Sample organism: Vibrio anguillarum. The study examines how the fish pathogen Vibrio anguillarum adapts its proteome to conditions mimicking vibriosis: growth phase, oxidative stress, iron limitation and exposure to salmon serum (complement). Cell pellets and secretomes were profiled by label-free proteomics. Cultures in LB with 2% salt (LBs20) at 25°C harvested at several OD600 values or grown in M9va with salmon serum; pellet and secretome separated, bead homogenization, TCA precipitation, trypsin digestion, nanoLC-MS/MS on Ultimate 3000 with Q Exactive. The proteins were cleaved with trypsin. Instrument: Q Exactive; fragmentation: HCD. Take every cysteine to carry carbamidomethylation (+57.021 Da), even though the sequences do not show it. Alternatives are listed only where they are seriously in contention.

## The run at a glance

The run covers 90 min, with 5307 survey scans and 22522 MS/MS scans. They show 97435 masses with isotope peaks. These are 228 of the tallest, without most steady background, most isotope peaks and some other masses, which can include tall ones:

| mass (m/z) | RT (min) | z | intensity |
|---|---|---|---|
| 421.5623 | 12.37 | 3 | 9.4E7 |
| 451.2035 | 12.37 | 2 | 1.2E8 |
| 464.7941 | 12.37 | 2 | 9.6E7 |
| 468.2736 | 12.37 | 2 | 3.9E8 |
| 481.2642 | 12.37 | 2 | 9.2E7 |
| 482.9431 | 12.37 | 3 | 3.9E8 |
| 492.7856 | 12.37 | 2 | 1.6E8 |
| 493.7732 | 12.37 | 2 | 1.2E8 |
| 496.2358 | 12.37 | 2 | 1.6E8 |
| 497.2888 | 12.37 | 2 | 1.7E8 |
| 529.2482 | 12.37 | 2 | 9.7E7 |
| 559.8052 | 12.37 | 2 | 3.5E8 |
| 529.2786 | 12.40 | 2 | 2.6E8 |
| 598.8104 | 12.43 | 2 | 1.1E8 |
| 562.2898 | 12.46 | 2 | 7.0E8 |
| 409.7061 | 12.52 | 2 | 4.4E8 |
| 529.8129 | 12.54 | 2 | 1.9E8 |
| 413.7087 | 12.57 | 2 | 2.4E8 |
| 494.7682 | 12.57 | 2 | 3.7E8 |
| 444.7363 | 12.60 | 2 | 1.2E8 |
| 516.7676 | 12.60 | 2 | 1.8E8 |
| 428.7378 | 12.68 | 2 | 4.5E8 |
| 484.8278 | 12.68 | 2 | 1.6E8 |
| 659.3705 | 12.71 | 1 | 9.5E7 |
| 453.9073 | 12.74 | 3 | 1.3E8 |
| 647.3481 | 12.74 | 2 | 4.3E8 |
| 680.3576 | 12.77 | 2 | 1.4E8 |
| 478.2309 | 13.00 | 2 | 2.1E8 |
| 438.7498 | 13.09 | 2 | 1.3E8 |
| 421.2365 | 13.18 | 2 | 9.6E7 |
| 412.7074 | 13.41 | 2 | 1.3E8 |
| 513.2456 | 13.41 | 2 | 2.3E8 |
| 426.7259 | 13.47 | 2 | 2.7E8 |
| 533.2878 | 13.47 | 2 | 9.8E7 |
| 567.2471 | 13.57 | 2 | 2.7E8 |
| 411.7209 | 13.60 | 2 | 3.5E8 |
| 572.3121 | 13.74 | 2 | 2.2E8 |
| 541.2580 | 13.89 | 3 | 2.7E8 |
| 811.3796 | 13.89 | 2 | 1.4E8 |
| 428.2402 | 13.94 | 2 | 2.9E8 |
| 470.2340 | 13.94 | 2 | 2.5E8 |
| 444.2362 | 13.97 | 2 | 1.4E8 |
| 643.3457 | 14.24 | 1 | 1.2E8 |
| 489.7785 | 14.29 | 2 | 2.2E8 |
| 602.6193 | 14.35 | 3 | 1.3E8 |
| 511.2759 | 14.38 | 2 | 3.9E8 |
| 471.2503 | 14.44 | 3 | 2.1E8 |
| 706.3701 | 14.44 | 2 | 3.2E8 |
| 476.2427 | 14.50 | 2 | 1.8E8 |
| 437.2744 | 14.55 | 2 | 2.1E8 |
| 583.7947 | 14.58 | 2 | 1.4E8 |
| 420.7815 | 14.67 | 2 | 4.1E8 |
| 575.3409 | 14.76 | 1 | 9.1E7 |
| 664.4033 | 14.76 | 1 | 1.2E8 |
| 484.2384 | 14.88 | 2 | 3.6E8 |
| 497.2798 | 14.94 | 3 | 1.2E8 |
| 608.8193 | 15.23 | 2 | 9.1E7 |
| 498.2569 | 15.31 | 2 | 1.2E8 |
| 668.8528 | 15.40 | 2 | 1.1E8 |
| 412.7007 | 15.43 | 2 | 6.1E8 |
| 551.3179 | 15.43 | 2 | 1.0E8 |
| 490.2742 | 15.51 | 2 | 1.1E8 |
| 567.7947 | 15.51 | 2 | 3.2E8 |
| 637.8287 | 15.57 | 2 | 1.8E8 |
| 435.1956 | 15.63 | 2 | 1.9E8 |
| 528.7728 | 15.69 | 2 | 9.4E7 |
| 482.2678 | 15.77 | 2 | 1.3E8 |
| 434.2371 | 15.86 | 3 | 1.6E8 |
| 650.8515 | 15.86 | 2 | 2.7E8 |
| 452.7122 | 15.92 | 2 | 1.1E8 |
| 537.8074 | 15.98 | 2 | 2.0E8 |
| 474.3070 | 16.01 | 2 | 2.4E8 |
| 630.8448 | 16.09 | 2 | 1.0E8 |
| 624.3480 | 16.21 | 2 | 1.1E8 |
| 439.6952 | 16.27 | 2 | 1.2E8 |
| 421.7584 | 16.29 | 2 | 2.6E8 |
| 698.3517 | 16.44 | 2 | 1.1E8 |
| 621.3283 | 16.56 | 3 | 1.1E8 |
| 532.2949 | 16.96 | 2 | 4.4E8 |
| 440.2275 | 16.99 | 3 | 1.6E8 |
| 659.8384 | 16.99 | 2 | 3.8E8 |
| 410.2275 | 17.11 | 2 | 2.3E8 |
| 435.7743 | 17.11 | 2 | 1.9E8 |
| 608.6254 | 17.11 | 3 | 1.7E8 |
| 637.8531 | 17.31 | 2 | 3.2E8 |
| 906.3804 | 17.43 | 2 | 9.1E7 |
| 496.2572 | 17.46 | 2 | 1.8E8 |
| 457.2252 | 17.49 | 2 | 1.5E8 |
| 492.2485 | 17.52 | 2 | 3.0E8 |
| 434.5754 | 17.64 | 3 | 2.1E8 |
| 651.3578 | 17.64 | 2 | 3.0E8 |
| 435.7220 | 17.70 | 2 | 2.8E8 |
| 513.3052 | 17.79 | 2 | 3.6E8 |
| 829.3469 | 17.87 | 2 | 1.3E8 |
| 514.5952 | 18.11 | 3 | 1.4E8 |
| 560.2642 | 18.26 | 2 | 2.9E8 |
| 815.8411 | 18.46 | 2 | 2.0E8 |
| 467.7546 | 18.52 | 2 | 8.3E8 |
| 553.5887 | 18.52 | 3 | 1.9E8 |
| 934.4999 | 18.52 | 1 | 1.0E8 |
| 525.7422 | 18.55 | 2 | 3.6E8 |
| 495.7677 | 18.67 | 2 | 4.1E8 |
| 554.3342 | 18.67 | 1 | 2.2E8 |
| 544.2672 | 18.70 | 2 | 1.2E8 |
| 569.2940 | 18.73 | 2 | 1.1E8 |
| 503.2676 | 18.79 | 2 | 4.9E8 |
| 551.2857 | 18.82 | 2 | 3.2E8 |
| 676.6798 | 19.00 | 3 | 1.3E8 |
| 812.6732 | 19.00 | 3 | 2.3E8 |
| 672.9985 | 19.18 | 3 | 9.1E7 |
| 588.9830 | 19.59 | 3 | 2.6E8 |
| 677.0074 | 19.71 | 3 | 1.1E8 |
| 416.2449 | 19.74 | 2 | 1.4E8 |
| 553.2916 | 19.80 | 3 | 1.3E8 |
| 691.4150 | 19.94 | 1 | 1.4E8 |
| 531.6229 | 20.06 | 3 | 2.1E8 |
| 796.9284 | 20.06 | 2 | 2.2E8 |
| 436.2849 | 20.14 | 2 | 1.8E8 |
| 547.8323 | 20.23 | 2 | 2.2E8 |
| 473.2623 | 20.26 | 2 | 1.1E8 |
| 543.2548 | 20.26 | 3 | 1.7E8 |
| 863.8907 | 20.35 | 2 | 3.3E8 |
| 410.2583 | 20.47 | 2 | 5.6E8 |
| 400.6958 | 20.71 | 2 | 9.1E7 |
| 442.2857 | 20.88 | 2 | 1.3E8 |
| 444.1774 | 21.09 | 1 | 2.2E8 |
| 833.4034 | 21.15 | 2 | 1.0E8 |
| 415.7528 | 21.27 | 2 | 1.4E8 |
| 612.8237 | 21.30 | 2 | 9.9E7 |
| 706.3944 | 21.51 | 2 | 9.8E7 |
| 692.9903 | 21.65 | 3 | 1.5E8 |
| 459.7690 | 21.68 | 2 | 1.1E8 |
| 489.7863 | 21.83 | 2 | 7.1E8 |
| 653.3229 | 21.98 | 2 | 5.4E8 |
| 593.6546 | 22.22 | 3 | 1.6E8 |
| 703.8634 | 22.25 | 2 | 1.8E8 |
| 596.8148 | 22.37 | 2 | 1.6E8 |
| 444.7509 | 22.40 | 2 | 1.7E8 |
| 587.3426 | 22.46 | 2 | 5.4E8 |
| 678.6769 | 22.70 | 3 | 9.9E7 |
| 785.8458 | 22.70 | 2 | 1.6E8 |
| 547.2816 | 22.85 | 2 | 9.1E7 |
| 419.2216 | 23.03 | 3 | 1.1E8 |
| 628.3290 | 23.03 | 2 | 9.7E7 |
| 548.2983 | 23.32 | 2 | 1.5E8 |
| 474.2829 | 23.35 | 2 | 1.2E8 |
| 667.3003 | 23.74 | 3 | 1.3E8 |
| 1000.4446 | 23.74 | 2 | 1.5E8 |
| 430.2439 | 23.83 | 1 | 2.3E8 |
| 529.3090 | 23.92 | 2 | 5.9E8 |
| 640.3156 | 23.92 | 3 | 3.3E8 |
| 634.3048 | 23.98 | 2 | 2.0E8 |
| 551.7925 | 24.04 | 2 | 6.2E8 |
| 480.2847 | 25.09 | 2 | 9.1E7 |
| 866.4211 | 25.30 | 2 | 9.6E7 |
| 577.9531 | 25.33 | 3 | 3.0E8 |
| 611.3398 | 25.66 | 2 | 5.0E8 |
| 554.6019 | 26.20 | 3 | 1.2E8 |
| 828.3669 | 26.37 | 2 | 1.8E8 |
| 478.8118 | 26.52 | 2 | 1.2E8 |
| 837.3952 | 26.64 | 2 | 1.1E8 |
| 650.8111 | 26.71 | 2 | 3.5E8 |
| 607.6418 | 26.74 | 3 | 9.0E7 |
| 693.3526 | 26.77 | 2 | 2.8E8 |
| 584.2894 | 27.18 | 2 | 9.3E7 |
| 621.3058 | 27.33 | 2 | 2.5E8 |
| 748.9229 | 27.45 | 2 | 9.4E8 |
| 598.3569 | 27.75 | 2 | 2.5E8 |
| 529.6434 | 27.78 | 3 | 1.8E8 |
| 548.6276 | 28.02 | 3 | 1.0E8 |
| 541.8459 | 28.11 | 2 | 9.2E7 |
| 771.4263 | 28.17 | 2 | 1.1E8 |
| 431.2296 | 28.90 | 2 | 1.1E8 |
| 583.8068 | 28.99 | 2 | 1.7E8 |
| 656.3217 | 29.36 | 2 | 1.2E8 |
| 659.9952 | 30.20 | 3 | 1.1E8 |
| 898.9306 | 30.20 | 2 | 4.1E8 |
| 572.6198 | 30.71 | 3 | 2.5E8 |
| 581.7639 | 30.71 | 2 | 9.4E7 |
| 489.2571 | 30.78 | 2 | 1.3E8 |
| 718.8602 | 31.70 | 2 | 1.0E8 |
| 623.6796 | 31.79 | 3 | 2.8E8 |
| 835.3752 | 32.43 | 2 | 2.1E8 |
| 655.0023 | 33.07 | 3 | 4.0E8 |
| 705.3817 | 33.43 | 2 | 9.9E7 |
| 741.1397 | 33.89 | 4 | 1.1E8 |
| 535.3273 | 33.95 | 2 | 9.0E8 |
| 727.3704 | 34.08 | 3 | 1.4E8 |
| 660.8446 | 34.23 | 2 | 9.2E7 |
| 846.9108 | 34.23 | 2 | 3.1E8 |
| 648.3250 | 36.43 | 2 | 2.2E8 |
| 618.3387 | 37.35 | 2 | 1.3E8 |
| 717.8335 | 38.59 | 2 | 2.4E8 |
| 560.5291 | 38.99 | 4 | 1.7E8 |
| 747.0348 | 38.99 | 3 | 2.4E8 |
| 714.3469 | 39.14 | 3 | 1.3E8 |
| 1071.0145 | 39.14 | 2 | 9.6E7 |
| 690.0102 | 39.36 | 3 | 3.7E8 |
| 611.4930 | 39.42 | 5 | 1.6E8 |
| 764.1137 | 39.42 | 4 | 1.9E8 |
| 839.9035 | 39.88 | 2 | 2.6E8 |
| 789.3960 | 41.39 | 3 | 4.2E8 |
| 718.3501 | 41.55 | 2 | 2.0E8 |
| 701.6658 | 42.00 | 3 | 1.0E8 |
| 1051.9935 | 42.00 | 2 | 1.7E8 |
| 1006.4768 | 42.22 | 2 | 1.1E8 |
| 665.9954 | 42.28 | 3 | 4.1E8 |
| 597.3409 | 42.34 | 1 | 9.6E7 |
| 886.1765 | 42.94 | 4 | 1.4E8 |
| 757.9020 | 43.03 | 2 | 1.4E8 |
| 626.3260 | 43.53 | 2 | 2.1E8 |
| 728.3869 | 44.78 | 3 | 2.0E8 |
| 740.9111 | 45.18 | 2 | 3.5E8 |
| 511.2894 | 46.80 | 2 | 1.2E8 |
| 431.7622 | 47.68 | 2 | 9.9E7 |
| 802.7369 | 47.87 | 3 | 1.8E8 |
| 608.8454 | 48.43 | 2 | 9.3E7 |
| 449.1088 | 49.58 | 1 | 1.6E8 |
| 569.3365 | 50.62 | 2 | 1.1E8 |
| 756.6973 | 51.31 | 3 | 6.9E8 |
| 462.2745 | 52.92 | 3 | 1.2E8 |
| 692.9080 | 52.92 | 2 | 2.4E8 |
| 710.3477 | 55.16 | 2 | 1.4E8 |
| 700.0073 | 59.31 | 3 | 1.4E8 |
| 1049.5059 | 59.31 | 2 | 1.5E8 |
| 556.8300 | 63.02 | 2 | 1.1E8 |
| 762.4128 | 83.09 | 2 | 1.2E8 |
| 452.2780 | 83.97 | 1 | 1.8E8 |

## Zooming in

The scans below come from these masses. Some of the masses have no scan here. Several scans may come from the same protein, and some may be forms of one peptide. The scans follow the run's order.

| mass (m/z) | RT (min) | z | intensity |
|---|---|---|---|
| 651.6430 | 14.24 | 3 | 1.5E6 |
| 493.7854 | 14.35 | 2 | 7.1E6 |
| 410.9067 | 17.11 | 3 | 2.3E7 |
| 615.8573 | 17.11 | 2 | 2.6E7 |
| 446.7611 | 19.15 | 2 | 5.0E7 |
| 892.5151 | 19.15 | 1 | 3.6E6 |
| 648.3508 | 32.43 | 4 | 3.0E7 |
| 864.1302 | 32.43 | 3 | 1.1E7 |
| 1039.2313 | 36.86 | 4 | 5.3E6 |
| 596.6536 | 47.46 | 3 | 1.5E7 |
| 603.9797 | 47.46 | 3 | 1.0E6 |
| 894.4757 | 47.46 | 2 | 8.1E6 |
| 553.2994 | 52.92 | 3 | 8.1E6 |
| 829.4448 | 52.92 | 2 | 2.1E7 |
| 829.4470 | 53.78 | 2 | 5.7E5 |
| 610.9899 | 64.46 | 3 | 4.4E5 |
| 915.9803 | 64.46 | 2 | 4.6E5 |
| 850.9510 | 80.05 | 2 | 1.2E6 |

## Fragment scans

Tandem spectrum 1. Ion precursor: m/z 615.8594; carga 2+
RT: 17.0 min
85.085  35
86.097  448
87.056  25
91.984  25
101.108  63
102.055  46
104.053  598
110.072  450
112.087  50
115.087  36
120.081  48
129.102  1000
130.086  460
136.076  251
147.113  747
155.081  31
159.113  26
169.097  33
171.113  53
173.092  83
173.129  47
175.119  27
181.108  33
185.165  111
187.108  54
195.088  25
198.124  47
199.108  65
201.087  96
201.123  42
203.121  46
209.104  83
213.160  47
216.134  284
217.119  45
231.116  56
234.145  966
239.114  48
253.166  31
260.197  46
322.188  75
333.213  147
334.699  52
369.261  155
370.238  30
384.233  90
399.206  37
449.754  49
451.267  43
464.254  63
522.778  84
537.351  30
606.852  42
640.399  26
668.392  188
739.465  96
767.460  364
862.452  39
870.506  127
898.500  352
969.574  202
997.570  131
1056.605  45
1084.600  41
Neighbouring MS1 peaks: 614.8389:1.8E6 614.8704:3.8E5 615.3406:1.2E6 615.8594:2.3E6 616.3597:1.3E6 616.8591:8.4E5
Best candidate: VIRPAMVMVSK
Assignment confidence: 99%
Protein: Protein GrpE (grpE, A0A1V9JW21)
Identified fragments: 86.097 imm L/I, 101.108 imm K, 104.053 imm M, 112.087 imm R-NH3, 129.102 y1-H2O, 130.086 y1-NH3, 147.113 y1, 159.113 int(VS-CO), 169.097 int(PA), 185.165 a2, 187.108 int(VS), 203.121 int(MV-CO), 213.160 b2, 216.134 y2-H2O, 217.119 y2-NH3, 231.116 int(MV), 234.145 y2, 333.213 y3, 334.699 b6^2, 369.261 b3, 384.233 b7^2, 399.206 int(PAMV), 449.754 b8^2, 464.254 y4, 537.351 b5, 606.852 parent-H2O^2, 640.399 a6, 668.392 b6, 739.465 a7, 767.460 b7, 862.452 y8, 870.506 a8, 898.500 b8, 969.574 a9, 997.570 b9, 1056.605 a10, 1084.600 b10

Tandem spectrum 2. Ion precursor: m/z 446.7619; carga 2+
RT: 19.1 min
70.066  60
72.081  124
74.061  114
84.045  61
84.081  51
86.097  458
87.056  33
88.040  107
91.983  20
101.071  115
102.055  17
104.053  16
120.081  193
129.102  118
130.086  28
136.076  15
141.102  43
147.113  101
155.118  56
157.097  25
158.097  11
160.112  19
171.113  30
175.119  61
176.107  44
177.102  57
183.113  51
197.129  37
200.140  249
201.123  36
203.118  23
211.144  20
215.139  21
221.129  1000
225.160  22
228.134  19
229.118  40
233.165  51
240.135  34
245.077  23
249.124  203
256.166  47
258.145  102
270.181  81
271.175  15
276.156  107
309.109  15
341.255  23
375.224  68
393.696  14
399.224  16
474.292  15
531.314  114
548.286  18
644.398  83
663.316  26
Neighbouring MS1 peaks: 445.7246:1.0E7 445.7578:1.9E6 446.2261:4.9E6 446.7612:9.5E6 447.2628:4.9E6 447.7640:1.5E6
Best candidate: TFIGVVEK
Assignment confidence: 99%
Protein: Protein GrpE (grpE, A0A1V9JW21)
Identified fragments: 72.081 imm V, 74.061 a1, 84.045 imm E-H2O, 84.081 imm K-NH3, 86.097 imm L/I, 102.055 imm E, 120.081 imm F, 129.102 y1-H2O, 130.086 y1-NH3, 147.113 y1, 157.097 int(GV), 171.113 int(IG), 201.123 int(VE-CO), 221.129 a2, 229.118 int(VE), 249.124 b2, 256.166 int(GVV), 258.145 y2-H2O, 270.181 int(IGV), 276.156 y2, 375.224 y3, 474.292 y4, 531.314 y5, 644.398 y6

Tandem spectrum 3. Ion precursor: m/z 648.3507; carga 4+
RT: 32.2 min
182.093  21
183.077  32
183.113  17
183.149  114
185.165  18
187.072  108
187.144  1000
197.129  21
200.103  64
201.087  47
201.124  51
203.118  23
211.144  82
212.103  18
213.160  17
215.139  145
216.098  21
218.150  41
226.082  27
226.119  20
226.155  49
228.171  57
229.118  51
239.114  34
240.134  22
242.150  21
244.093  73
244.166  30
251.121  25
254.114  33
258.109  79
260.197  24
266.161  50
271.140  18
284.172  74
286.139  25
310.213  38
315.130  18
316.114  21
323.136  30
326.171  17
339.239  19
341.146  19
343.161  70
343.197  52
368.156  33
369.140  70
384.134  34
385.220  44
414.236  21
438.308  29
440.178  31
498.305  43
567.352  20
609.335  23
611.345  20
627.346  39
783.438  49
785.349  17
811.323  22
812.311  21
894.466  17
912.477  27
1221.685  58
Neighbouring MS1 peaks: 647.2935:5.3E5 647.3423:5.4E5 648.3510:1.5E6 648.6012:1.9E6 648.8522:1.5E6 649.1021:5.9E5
Best candidate: TIQAADAENEVVKPLVEGVELTHK
Assignment confidence: 90%
Protein: Protein GrpE (grpE, A0A1V9JW21)
Identified fragments: 183.077 int(AE-H2O), 183.149 int(PL-CO), 185.165 int(LV-CO), 187.072 int(AD), 187.144 a2, 197.129 b2-H2O, 200.103 int(QA), 201.087 int(AE), 201.124 int(EV-CO), 211.144 int(PL), 213.160 int(LV), 215.139 b2, 216.098 int(EN-CO), 226.082 int(EN-H2O), 226.155 int(KP), 228.171 int(VK), 229.118 int(EV), 239.114 int(TH), 242.150 int(IQ), 244.093 int(EN), 258.109 int(AAD), 266.161 y2-H2O, 271.140 int(QAA), 284.172 y2, 286.139 int(VEG), 310.213 int(PLV), 315.130 int(AEN), 316.114 int(DAE), 326.171 b3-NH3, 339.239 int(KPL), 343.161 int(NEV), 343.197 b3, 385.220 y3, 414.236 b4, 438.308 int(VKPL), 498.305 y4, 609.335 y5-H2O, 611.345 y11^2, 627.346 y5, 783.438 y7, 894.466 y8-H2O, 912.477 y8, 1221.685 y11

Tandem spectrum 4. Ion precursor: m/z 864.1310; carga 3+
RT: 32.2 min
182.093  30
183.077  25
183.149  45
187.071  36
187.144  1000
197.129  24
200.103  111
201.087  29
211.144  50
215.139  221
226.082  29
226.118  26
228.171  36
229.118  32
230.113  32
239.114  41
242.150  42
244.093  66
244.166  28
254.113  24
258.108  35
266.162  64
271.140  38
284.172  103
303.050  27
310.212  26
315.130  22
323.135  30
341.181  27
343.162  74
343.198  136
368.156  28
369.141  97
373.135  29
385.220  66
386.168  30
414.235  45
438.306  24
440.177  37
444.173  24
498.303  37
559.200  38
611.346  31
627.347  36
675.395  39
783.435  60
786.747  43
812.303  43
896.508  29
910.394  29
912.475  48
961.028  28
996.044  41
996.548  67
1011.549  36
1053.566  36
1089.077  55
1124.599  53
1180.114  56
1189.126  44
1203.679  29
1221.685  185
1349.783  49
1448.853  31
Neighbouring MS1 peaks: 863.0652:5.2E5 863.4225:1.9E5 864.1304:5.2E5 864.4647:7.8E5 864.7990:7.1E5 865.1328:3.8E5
The same neutral mass as scan 3, in a different charge state and at about the same time. Shared peaks include scan 3's y2, y3, y4, y5, y7, y8, y11 and y11^2.
Best candidate: TIQAADAENEVVKPLVEGVELTHK
Assignment confidence: 99%
Protein: Protein GrpE (grpE, A0A1V9JW21)
Identified fragments: 183.077 int(AE-H2O), 183.149 int(PL-CO), 187.071 int(AD), 187.144 a2, 197.129 b2-H2O, 200.103 int(QA), 201.087 int(AE), 211.144 int(PL), 215.139 b2, 226.082 int(EN-H2O), 228.171 int(VK), 229.118 int(EV), 239.114 int(TH), 242.150 int(IQ), 244.093 int(EN), 258.108 int(AAD), 266.162 y2-H2O, 271.140 int(QAA), 284.172 y2, 310.212 int(PLV), 315.130 int(AEN), 343.162 int(NEV), 343.198 b3, 373.135 int(ENE), 385.220 y3, 386.168 int(QAAD), 414.235 b4, 438.306 int(VKPL), 444.173 int(AENE), 498.303 y4, 611.346 y11^2, 627.347 y5, 675.395 y12^2, 783.435 y7, 912.475 y8, 996.044 y18^2, 996.548 y18^2 iso1, 1011.549 y9, 1053.566 y19^2, 1089.077 y20^2, 1124.599 y21^2, 1180.114 y22-NH3^2, 1203.679 y11-H2O, 1221.685 y11, 1349.783 y12, 1448.853 y13

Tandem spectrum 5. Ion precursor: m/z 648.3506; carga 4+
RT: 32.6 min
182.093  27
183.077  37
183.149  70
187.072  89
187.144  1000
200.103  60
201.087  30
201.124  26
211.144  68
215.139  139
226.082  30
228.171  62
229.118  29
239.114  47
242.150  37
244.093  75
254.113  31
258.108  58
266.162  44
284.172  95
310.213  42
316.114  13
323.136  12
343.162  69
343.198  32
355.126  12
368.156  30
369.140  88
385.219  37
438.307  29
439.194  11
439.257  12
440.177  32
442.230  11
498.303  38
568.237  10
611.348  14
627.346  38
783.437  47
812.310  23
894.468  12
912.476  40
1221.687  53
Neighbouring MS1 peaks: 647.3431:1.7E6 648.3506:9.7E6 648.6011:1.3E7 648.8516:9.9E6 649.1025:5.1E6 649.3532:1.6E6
Same precursor as scan 3 and at about the same time. Recurring here: scan 3's y2, y3, y4, y5, y7, y8, y11 and y11^2.
Best candidate: TIQAADAENEVVKPLVEGVELTHK
Assignment confidence: 90%
Protein: Protein GrpE (grpE, A0A1V9JW21)
Identified fragments: 183.077 int(AE-H2O), 183.149 int(PL-CO), 187.072 int(AD), 187.144 a2, 200.103 int(QA), 201.087 int(AE), 201.124 int(EV-CO), 211.144 int(PL), 215.139 b2, 226.082 int(EN-H2O), 228.171 int(VK), 229.118 int(EV), 239.114 int(TH), 242.150 int(IQ), 244.093 int(EN), 258.108 int(AAD), 266.162 y2-H2O, 284.172 y2, 310.213 int(PLV), 316.114 int(DAE), 343.162 int(NEV), 343.198 b3, 385.219 y3, 438.307 int(VKPL), 439.257 int(PLVE), 442.230 int(NEVV), 498.303 y4, 611.348 y11^2, 627.346 y5, 783.437 y7, 894.468 y8-H2O, 912.476 y8, 1221.687 y11

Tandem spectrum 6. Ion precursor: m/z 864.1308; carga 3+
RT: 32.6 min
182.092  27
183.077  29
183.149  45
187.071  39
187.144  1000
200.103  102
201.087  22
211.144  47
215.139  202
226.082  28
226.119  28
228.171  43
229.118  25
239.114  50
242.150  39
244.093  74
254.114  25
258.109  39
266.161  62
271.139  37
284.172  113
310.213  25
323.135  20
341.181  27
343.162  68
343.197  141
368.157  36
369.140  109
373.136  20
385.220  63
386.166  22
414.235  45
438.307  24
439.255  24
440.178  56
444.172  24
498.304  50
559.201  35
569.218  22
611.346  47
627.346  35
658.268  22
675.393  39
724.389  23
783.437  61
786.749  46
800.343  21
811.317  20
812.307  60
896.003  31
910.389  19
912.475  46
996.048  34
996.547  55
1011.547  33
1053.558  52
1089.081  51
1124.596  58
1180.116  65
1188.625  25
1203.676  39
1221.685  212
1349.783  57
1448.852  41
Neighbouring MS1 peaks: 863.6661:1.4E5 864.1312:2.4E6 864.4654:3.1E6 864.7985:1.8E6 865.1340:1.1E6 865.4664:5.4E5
The same precursor as scan 4 and at about the same time. Recurring here: that scan's y11^2, y12, y12^2, y13, y18^2, y19^2, y20^2 and y21^2.
Best candidate: TIQAADAENEVVKPLVEGVELTHK
Assignment confidence: 99%
Protein: Protein GrpE (grpE, A0A1V9JW21)
Identified fragments: 183.077 int(AE-H2O), 183.149 int(PL-CO), 187.071 int(AD), 187.144 a2, 200.103 int(QA), 201.087 int(AE), 211.144 int(PL), 215.139 b2, 226.082 int(EN-H2O), 228.171 int(VK), 229.118 int(EV), 239.114 int(TH), 242.150 int(IQ), 244.093 int(EN), 258.109 int(AAD), 266.161 y2-H2O, 271.139 int(QAA), 284.172 y2, 310.213 int(PLV), 343.162 int(NEV), 343.197 b3, 373.136 int(ENE), 385.220 y3, 386.166 int(QAAD), 414.235 b4, 438.307 int(VKPL), 439.255 int(PLVE), 444.172 int(AENE), 498.304 y4, 611.346 y11^2, 627.346 y5, 675.393 y12^2, 783.437 y7, 896.003 y16^2, 912.475 y8, 996.048 y18^2, 996.547 y18^2 iso1, 1011.547 y9, 1053.558 y19^2, 1089.081 y20^2, 1124.596 y21^2, 1180.116 y22-NH3^2, 1188.625 y22^2, 1203.676 y11-H2O, 1221.685 y11, 1349.783 y12, 1448.852 y13

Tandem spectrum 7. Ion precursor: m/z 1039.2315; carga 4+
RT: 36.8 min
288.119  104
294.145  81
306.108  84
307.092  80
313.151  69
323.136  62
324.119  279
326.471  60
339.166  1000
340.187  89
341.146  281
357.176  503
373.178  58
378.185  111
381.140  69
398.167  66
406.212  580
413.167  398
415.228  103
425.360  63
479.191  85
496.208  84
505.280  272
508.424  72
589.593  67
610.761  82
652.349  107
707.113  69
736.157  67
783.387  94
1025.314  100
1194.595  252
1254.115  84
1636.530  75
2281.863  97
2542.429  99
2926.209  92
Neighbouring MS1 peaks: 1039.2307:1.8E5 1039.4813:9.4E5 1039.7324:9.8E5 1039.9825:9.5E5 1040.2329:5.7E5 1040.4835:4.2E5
Best candidate: EINPEGETFNPELHQAMSIQESPDHEPNTVMFVMQK
Assignment confidence: 60%
Protein: Protein GrpE (grpE, A0A1V9JW21), if the peptide is right
Identified fragments: 288.119 int(GET), 313.151 int(PNT), 323.136 int(NPE-H2O), 339.166 b3-H2O, 340.187 int(PEL), 341.146 int(NPE), 357.176 b3, 378.185 int(VMF), 398.167 int(NPEG), 406.212 y3, 413.167 int(PEGE), 479.191 int(PDHE), 505.280 y4, 652.349 y5, 783.387 y6, 1194.595 y10

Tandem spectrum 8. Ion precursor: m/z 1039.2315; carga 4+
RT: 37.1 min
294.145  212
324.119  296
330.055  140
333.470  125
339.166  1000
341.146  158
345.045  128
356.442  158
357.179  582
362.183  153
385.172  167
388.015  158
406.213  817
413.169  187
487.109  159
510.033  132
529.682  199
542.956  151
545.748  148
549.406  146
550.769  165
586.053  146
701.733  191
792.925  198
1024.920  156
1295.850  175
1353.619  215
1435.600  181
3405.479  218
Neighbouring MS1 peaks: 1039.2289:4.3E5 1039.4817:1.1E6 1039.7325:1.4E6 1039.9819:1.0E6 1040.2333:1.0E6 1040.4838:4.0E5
Best candidate: EINPEGETFNPELHQAMSIQESPDHEPNTVMFVMQK
Assignment confidence: 60%
Protein: Protein GrpE (grpE, A0A1V9JW21), if the peptide is right
Identified fragments: 339.166 b3-H2O, 341.146 int(NPE), 357.179 b3, 406.213 y3, 413.169 int(PEGE)

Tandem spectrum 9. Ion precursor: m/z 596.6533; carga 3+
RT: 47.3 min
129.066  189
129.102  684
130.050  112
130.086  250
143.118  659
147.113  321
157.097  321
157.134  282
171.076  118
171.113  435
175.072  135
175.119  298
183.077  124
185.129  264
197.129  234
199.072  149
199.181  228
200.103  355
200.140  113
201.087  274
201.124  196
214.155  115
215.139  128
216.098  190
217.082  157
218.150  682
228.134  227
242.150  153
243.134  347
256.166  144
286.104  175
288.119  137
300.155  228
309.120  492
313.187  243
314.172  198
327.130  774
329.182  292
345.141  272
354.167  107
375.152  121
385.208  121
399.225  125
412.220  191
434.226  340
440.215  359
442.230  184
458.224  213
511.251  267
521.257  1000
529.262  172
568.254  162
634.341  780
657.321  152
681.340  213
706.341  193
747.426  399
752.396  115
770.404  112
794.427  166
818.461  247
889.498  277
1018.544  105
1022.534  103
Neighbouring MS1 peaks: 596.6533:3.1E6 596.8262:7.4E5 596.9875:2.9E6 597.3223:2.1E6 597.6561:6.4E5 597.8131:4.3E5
Best candidate: ESQIAQLEAALLSSEAK
Assignment confidence: 99%
Protein: Protein GrpE (grpE, A0A1V9JW21)
Identified fragments: 129.102 y1-H2O, 130.086 y1-NH3, 147.113 y1, 157.134 int(IA-CO), 175.072 int(SS), 183.077 int(EA-H2O), 185.129 int(IA), 199.072 b2-H2O, 200.103 int(AQ), 200.140 y2-H2O, 201.087 int(EA), 201.124 y2-NH3, 214.155 int(QI-CO), 215.139 int(LE-CO), 216.098 int(SQ), 217.082 b2, 218.150 y2, 242.150 int(QI), 243.134 int(LE), 256.166 int(AAL), 288.119 int(SEA), 313.187 int(QIA), 314.172 int(LEA), 327.130 b3-H2O, 329.182 y3-H2O, 345.141 b3, 375.152 int(SSEA), 385.208 int(LEAA), 434.226 y4, 440.215 b4-H2O, 442.230 int(AQLE), 458.224 b4, 511.251 b5-H2O, 521.257 y5, 529.262 b5, 634.341 y6, 657.321 b6, 747.426 y7, 752.396 b7-H2O, 770.404 b7, 818.461 y8, 889.498 y9, 1018.544 y10
Apparently also in the isolation window: GIEVILMFDR (2+, m/z 596.83): 171.113 b2, 175.119 y1, 300.155 b3, 399.225 b4, 568.254 y4, 681.340 y5, 794.427 y6, 1022.534 y8

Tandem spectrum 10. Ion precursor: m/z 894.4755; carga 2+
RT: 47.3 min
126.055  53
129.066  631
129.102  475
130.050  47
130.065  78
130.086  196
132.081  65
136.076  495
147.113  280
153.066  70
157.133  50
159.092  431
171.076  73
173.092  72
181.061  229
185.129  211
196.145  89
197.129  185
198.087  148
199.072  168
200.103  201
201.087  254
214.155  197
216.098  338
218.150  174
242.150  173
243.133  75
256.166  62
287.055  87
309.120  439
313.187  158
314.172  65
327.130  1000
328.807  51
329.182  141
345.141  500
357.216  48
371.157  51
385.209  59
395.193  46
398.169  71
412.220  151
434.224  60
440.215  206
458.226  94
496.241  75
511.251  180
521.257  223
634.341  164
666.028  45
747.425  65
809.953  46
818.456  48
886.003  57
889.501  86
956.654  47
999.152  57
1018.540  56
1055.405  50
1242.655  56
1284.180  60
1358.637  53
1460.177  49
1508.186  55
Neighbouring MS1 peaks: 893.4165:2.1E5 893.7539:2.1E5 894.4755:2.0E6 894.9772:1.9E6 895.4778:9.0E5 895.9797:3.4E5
The same neutral mass as scan 9, at another charge and at about the same time. Recurring here: scan 9's y2, y4, y5, y6, y7, y8, y9 and y10.
Best candidate: ESQIAQLEAALLSSEAK
Assignment confidence: 99%
Protein: Protein GrpE (grpE, A0A1V9JW21)
Identified fragments: 129.102 y1-H2O, 130.086 y1-NH3, 147.113 y1, 199.072 b2-H2O, 218.150 y2, 256.166 int(AAL), 313.187 int(QIA), 314.172 int(LEA), 327.130 b3-H2O, 329.182 y3-H2O, 345.141 b3, 385.209 int(LEAA), 434.224 y4, 440.215 b4-H2O, 458.226 b4, 511.251 b5-H2O, 521.257 y5, 634.341 y6, 747.425 y7, 818.456 y8, 889.501 y9, 1018.540 y10, 1242.655 y12-NH3

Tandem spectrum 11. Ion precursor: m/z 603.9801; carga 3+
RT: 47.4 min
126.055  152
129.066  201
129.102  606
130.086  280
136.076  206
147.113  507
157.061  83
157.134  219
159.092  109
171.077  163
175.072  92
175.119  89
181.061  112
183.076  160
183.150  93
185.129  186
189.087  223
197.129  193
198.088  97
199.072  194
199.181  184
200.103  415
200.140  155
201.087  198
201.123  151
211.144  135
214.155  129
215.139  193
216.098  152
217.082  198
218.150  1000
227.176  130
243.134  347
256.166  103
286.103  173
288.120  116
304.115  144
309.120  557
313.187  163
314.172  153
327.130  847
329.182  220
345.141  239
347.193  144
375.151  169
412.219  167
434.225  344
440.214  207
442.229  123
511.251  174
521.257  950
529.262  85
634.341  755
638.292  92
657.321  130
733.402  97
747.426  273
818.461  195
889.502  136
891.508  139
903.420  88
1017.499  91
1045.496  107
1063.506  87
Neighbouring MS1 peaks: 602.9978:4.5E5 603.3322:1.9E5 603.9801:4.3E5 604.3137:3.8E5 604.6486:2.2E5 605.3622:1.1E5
Against scan 9, this peptide measures about 21.98 Da heavier. Recurring here: that scan's y1, y2, y4, y5, y6, y7, y8 and y9.
Best candidate: ESQIAQLEAALLSSEAK and a sodium ion in place of a proton (+21.982 Da), position not fixed by the fragments
Assignment confidence: 90%
Protein: Protein GrpE (grpE, A0A1V9JW21)
Identified fragments: 129.102 y1-H2O, 130.086 y1-NH3, 147.113 y1, 157.061 int(SS-H2O), 157.134 int(IA-CO), 175.072 int(SS), 183.076 int(EA-H2O), 185.129 int(IA), 189.087 a2, 198.088 int(SQ-H2O), 199.072 b2-H2O, 199.181 int(LL-CO), 200.103 int(AQ), 200.140 y2-H2O, 201.087 int(EA), 201.123 y2-NH3, 216.098 int(SQ), 217.082 b2, 218.150 y2, 227.176 int(LL), 256.166 int(AAL), 286.103 int(SSE-H2O), 288.120 int(SEA), 304.115 int(SSE), 313.187 int(QIA), 327.130 b3-H2O, 329.182 y3-H2O, 345.141 b3, 347.193 y3, 375.151 int(SSEA), 434.225 y4, 440.214 b4-H2O, 511.251 b5-H2O, 521.257 y5, 529.262 b5, 634.341 y6, 657.321 b6, 733.402 y14^2, 747.426 y7, 818.461 y8, 889.502 y9, 903.420 b8-H2O, 1045.496 b10-H2O, 1063.506 b10

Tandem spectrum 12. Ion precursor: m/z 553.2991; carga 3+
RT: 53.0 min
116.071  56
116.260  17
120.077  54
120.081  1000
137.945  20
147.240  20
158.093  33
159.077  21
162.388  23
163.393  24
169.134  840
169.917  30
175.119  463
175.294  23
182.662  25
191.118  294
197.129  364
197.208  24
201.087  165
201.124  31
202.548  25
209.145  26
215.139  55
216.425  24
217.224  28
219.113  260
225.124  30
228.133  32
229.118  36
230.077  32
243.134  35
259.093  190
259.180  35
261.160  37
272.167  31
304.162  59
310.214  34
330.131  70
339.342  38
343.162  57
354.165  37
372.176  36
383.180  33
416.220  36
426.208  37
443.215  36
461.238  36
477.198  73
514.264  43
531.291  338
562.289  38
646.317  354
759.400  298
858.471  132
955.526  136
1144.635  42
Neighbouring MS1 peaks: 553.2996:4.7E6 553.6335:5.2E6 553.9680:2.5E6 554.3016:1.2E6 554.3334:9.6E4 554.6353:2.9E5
Best candidate: FAEELLPVLDNLER
Assignment confidence: 99%
Protein: Protein GrpE (grpE, A0A1V9JW21)
Identified fragments: 120.081 imm F, 158.093 y1-NH3, 169.134 int(PV-CO), 175.119 y1, 191.118 a2, 197.129 int(PV), 201.087 int(AE), 201.124 int(LD-CO), 215.139 int(EL-CO), 219.113 b2, 225.124 int(EL-H2O), 228.133 int(NL), 229.118 int(LD), 230.077 int(DN), 243.134 int(EL), 259.093 int(EE), 304.162 y2, 310.214 int(LPV), 330.131 int(AEE), 343.162 int(LDN), 354.165 int(EEL-H2O), 372.176 int(EEL), 443.215 int(AEEL), 477.198 b4, 514.264 y4-NH3, 531.291 y4, 646.317 y5, 759.400 y6, 858.471 y7, 955.526 y8

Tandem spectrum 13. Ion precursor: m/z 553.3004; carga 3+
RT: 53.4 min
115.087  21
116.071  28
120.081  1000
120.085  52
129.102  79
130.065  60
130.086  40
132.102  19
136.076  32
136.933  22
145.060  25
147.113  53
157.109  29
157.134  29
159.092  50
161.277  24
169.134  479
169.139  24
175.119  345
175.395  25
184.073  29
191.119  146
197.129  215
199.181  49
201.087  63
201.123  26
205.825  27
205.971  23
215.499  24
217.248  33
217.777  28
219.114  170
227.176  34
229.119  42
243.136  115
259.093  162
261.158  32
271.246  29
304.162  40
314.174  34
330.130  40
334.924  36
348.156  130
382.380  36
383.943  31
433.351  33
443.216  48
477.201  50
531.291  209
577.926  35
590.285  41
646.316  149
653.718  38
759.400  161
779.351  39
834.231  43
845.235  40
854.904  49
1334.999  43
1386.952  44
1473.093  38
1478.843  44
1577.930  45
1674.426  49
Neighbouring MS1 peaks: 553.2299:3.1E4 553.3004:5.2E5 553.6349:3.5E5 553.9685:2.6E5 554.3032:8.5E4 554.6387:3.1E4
The same precursor as scan 12 and at about the same time. Recurring here: that scan's b2, b4, y1, y2, y4, y5 and y6.
Best candidate: FAEELLPVLDNLER
Assignment confidence: 99%
Protein: Protein GrpE (grpE, A0A1V9JW21)
Identified fragments: 120.081 imm F, 157.109 y1-H2O, 169.134 int(PV-CO), 175.119 y1, 191.119 a2, 197.129 int(PV), 199.181 int(LL-CO), 201.087 int(AE), 201.123 int(LD-CO), 219.114 b2, 227.176 int(LL), 229.119 int(LD), 243.136 int(EL), 259.093 int(EE), 304.162 y2, 330.130 int(AEE), 348.156 b3, 443.216 int(AEEL), 477.201 b4, 531.291 y4, 590.285 b5, 646.316 y5, 759.400 y6

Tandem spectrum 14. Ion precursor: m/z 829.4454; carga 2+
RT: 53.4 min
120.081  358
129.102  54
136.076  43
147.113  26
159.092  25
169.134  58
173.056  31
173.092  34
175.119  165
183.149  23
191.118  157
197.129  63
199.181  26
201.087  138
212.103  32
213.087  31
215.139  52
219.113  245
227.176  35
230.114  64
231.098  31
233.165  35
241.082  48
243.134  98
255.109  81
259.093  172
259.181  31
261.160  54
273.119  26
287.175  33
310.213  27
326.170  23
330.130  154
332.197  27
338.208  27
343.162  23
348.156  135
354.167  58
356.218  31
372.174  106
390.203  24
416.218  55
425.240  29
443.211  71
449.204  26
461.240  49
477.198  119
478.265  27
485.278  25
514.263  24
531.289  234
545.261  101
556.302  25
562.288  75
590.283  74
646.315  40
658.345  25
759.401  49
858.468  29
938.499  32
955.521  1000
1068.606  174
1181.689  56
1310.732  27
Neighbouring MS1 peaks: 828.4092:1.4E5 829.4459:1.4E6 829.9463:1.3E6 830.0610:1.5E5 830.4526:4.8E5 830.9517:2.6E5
Same neutral mass as scan 12, in a different charge state and at about the same time. Recurring here: that scan's b2, b4, y1, y4, y5, y6, y7 and y8.
Best candidate: FAEELLPVLDNLER
Assignment confidence: 99%
Protein: Protein GrpE (grpE, A0A1V9JW21)
Identified fragments: 120.081 imm F, 169.134 int(PV-CO), 173.092 int(AE-CO), 175.119 y1, 191.118 a2, 197.129 int(PV), 199.181 int(LL-CO), 201.087 int(AE), 215.139 int(EL-CO), 219.113 b2, 227.176 int(LL), 231.098 int(EE-CO), 241.082 int(EE-H2O), 243.134 int(EL), 259.093 int(EE), 310.213 int(LPV), 330.130 int(AEE), 338.208 int(ELL-H2O), 343.162 int(LDN), 348.156 b3, 356.218 int(ELL), 425.240 int(PVLD), 443.211 int(AEEL), 449.204 a4, 477.198 b4, 478.265 y8^2, 514.263 y4-NH3, 531.289 y4, 562.288 a5, 590.283 b5, 646.315 y5, 759.401 y6, 858.468 y7, 938.499 y8-NH3, 955.521 y8, 1068.606 y9, 1181.689 y10, 1310.732 y11

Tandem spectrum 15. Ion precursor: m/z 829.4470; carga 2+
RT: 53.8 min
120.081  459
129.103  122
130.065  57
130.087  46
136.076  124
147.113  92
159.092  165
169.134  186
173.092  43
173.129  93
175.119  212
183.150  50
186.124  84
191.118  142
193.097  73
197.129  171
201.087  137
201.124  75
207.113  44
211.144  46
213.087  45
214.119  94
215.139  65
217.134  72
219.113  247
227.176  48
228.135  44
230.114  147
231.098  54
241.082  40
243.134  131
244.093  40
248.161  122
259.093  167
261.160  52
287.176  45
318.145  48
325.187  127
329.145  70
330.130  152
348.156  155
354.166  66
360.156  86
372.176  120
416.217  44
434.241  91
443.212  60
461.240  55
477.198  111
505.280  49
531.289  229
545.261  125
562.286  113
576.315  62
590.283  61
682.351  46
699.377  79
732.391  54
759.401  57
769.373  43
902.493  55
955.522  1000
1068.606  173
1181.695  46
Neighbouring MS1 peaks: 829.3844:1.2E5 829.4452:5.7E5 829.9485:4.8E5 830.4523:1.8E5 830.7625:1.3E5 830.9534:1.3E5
The same neutral mass as scan 13, in a different charge state and at about the same time. Shared peaks include that scan's b2, b3, b4, b5, y1, y4 and y6.
Best candidate: FAEELLPVLDNLER
Assignment confidence: 99%
Protein: Protein GrpE (grpE, A0A1V9JW21)
Identified fragments: 120.081 imm F, 169.134 int(PV-CO), 173.092 int(AE-CO), 175.119 y1, 183.150 int(LP-CO), 191.118 a2, 197.129 int(PV), 201.087 int(AE), 211.144 int(LP), 215.139 int(EL-CO), 219.113 b2, 227.176 int(LL), 228.135 int(NL), 231.098 int(EE-CO), 241.082 int(EE-H2O), 243.134 int(EL), 259.093 int(EE), 330.130 int(AEE), 348.156 b3, 354.166 int(EEL-H2O), 372.176 int(EEL), 443.212 int(AEEL), 477.198 b4, 531.289 y4, 562.286 a5, 590.283 b5, 759.401 y6, 955.522 y8, 1068.606 y9, 1181.695 y10

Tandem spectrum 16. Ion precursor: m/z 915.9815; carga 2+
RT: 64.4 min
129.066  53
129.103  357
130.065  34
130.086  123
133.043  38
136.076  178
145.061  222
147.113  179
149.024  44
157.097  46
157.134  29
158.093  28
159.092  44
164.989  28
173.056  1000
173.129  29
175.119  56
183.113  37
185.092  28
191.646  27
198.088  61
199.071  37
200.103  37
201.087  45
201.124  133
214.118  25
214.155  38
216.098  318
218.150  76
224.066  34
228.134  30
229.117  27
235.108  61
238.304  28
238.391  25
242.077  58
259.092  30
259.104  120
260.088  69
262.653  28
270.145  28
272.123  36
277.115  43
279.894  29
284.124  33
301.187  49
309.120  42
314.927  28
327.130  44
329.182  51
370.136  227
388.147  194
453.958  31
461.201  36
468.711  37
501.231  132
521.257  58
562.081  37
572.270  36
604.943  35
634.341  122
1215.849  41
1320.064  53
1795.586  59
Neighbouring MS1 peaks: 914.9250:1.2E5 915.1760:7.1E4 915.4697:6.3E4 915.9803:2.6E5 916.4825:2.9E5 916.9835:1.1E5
Against scan 9, the neutral mass is about 43.01 Da heavier. Shared peaks include that scan's y1, y2, y5 and y6. Moved by the same mass: scan 9's b2 to 260.088, b3 to 388.147, b4 to 501.231, b5 to 572.270.
Best candidate: (carb)-ESQIAQLEAALLSSEAK
Assignment confidence: 90%
Protein: Protein GrpE (grpE, A0A1V9JW21)
Identified fragments: 129.103 y1-H2O, 130.086 y1-NH3, 145.061 a1, 147.113 y1, 173.056 b1, 198.088 int(SQ-H2O), 200.103 int(AQ), 201.087 int(EA), 201.124 y2-NH3, 216.098 int(SQ), 218.150 y2, 242.077 b2-H2O, 260.088 b2, 272.123 int(EAA), 329.182 y3-H2O, 370.136 b3-H2O, 388.147 b3, 501.231 b4, 521.257 y5, 572.270 b5, 634.341 y6

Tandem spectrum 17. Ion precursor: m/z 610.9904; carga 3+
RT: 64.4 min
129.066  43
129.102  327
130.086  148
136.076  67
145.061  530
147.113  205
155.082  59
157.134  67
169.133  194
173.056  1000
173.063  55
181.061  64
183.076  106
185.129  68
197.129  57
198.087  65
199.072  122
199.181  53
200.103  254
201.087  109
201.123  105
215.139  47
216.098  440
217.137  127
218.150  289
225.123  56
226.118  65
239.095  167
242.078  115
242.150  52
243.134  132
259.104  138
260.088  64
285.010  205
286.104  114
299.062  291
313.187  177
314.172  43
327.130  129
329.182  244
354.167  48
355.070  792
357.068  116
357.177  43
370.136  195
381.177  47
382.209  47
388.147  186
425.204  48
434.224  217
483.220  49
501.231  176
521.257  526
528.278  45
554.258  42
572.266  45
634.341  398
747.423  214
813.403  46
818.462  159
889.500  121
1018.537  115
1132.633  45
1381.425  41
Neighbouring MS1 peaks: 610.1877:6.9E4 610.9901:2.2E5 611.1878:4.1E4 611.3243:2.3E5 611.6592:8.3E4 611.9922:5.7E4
The same neutral mass as scan 16, at another charge and at about the same time. Shared peaks include that scan's b2, b3, b4, b5, y1, y2, y5 and y6.
Best candidate: (carb)-ESQIAQLEAALLSSEAK
Assignment confidence: 90%
Protein: Protein GrpE (grpE, A0A1V9JW21)
Identified fragments: 129.102 y1-H2O, 130.086 y1-NH3, 145.061 a1, 147.113 y1, 157.134 int(IA-CO), 173.056 b1, 183.076 int(EA-H2O), 185.129 int(IA), 198.087 int(SQ-H2O), 200.103 int(AQ), 201.087 int(EA), 201.123 y2-NH3, 215.139 int(LE-CO), 216.098 int(SQ), 218.150 y2, 225.123 int(LE-H2O), 242.078 b2-H2O, 242.150 int(QI), 243.134 int(LE), 260.088 b2, 313.187 int(QIA), 314.172 int(LEA), 329.182 y3-H2O, 370.136 b3-H2O, 388.147 b3, 434.224 y4, 483.220 b4-H2O, 501.231 b4, 521.257 y5, 554.258 b5-H2O, 572.266 b5, 634.341 y6, 747.423 y7, 813.403 b7, 818.462 y8, 889.500 y9, 1018.537 y10

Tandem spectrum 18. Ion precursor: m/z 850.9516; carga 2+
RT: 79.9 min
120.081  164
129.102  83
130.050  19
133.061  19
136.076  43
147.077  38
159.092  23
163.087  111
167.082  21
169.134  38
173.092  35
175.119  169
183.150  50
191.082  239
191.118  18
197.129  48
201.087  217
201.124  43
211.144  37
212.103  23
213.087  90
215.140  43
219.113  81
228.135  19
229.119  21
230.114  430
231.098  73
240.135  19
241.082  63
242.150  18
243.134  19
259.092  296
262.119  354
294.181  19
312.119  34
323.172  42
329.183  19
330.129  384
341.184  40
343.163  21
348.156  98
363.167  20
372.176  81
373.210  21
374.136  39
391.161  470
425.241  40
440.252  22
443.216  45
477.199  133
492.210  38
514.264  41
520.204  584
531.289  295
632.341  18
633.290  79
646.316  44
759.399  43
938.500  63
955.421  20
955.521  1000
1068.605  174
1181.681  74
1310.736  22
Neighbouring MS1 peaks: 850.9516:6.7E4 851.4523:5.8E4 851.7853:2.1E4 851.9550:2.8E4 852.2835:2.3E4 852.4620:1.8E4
Compared with scan 15, this peptide measures about 43.01 Da heavier. Shared peaks include scan 15's y1, y4, y6, y8, y9 and y10. Moved by the same mass: scan 15's b2 to 262.119, b3 to 391.161, b4 to 520.204, b5 to 633.290.
Best candidate: (carb)-FAEELLPVLDNLER
Assignment confidence: 90%
Protein: Protein GrpE (grpE, A0A1V9JW21)
Identified fragments: 120.081 imm F, 163.087 a1, 169.134 int(PV-CO), 173.092 int(AE-CO), 175.119 y1, 183.150 int(LP-CO), 191.082 b1, 197.129 int(PV), 201.087 int(AE), 201.124 int(LD-CO), 211.144 int(LP), 215.140 int(EL-CO), 228.135 int(NL), 229.119 int(LD), 231.098 int(EE-CO), 241.082 int(EE-H2O), 243.134 int(EL), 259.092 int(EE), 262.119 b2, 312.119 int(AEE-H2O), 330.129 int(AEE), 343.163 int(LDN), 363.167 a3, 372.176 int(EEL), 391.161 b3, 425.241 int(PVLD), 443.216 int(AEEL), 492.210 a4, 514.264 y4-NH3, 520.204 b4, 531.289 y4, 633.290 b5, 646.316 y5, 759.399 y6, 938.500 y8-NH3, 955.521 y8, 1068.605 y9, 1181.681 y10, 1310.736 y11

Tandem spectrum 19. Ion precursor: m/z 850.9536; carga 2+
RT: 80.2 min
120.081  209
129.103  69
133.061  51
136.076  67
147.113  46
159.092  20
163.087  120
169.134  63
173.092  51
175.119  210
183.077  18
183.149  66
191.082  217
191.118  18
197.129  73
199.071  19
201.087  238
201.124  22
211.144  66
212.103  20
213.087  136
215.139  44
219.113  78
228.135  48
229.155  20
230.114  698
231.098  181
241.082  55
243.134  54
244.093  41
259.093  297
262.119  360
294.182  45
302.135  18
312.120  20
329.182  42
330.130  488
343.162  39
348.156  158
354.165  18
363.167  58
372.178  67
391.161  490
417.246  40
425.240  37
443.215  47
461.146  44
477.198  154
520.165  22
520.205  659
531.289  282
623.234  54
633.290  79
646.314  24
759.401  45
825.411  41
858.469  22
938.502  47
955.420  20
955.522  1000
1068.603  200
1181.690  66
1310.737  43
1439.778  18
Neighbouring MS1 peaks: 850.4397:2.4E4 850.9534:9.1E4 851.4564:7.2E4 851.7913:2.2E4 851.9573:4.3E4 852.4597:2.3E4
Same precursor as scan 18 and at about the same time. Shared peaks include that scan's y1, y4, y5, y6, y8, y9, y10 and y11.
Best candidate: (carb)-FAEELLPVLDNLER
Assignment confidence: 90%
Protein: Protein GrpE (grpE, A0A1V9JW21)
Identified fragments: 120.081 imm F, 163.087 a1, 169.134 int(PV-CO), 173.092 int(AE-CO), 175.119 y1, 183.077 int(AE-H2O), 183.149 int(LP-CO), 191.082 b1, 197.129 int(PV), 201.087 int(AE), 211.144 int(LP), 215.139 int(EL-CO), 228.135 int(NL), 231.098 int(EE-CO), 241.082 int(EE-H2O), 243.134 int(EL), 259.093 int(EE), 262.119 b2, 312.120 int(AEE-H2O), 330.130 int(AEE), 343.162 int(LDN), 354.165 int(EEL-H2O), 363.167 a3, 372.178 int(EEL), 391.161 b3, 417.246 y3, 425.240 int(PVLD), 443.215 int(AEEL), 520.205 b4, 531.289 y4, 633.290 b5, 646.314 y5, 759.401 y6, 825.411 b7-H2O, 858.469 y7, 938.502 y8-NH3, 955.522 y8, 1068.603 y9, 1181.690 y10, 1310.737 y11, 1439.778 y12

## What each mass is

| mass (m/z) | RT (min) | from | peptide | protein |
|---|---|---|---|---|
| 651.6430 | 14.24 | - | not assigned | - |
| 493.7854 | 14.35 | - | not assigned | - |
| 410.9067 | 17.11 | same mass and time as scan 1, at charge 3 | VIRPAMVMVSK | grpE |
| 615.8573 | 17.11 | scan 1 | VIRPAMVMVSK | grpE |
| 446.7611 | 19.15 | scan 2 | TFIGVVEK | grpE |
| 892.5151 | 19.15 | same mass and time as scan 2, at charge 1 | TFIGVVEK | grpE |
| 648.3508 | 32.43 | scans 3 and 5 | TIQAADAENEVVKPLVEGVELTHK | grpE |
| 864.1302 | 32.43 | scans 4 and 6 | TIQAADAENEVVKPLVEGVELTHK | grpE |
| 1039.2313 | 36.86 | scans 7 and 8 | EINPEGETFNPELHQAMSIQESPDHEPNTVMFVMQK (uncertain) | grpE, if the peptide is right |
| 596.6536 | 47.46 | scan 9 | ESQIAQLEAALLSSEAK | grpE |
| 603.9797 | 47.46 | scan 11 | ESQIAQLEAALLSSEAK, carrying a sodium ion in place of a proton (+21.982 Da) at an undetermined site | grpE |
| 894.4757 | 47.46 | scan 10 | ESQIAQLEAALLSSEAK | grpE |
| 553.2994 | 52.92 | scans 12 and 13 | FAEELLPVLDNLER | grpE |
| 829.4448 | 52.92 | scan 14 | FAEELLPVLDNLER | grpE |
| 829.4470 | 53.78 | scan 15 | FAEELLPVLDNLER | grpE |
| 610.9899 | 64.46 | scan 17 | (carb)-ESQIAQLEAALLSSEAK | grpE |
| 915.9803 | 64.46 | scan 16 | (carb)-ESQIAQLEAALLSSEAK | grpE |
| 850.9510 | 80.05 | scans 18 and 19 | (carb)-FAEELLPVLDNLER | grpE |

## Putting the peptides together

- Scans 1, 2, 3, 4, 5, 6, 9, 10, 11, 12, 13, 14, 15, 16, 17, 18 and 19: 5 peptides of Protein GrpE (grpE, A0A1V9JW21). These scans cover residues 49-65, 102-147 and 195-205 of its 205 residues. Scans 7 and 8 may belong here too.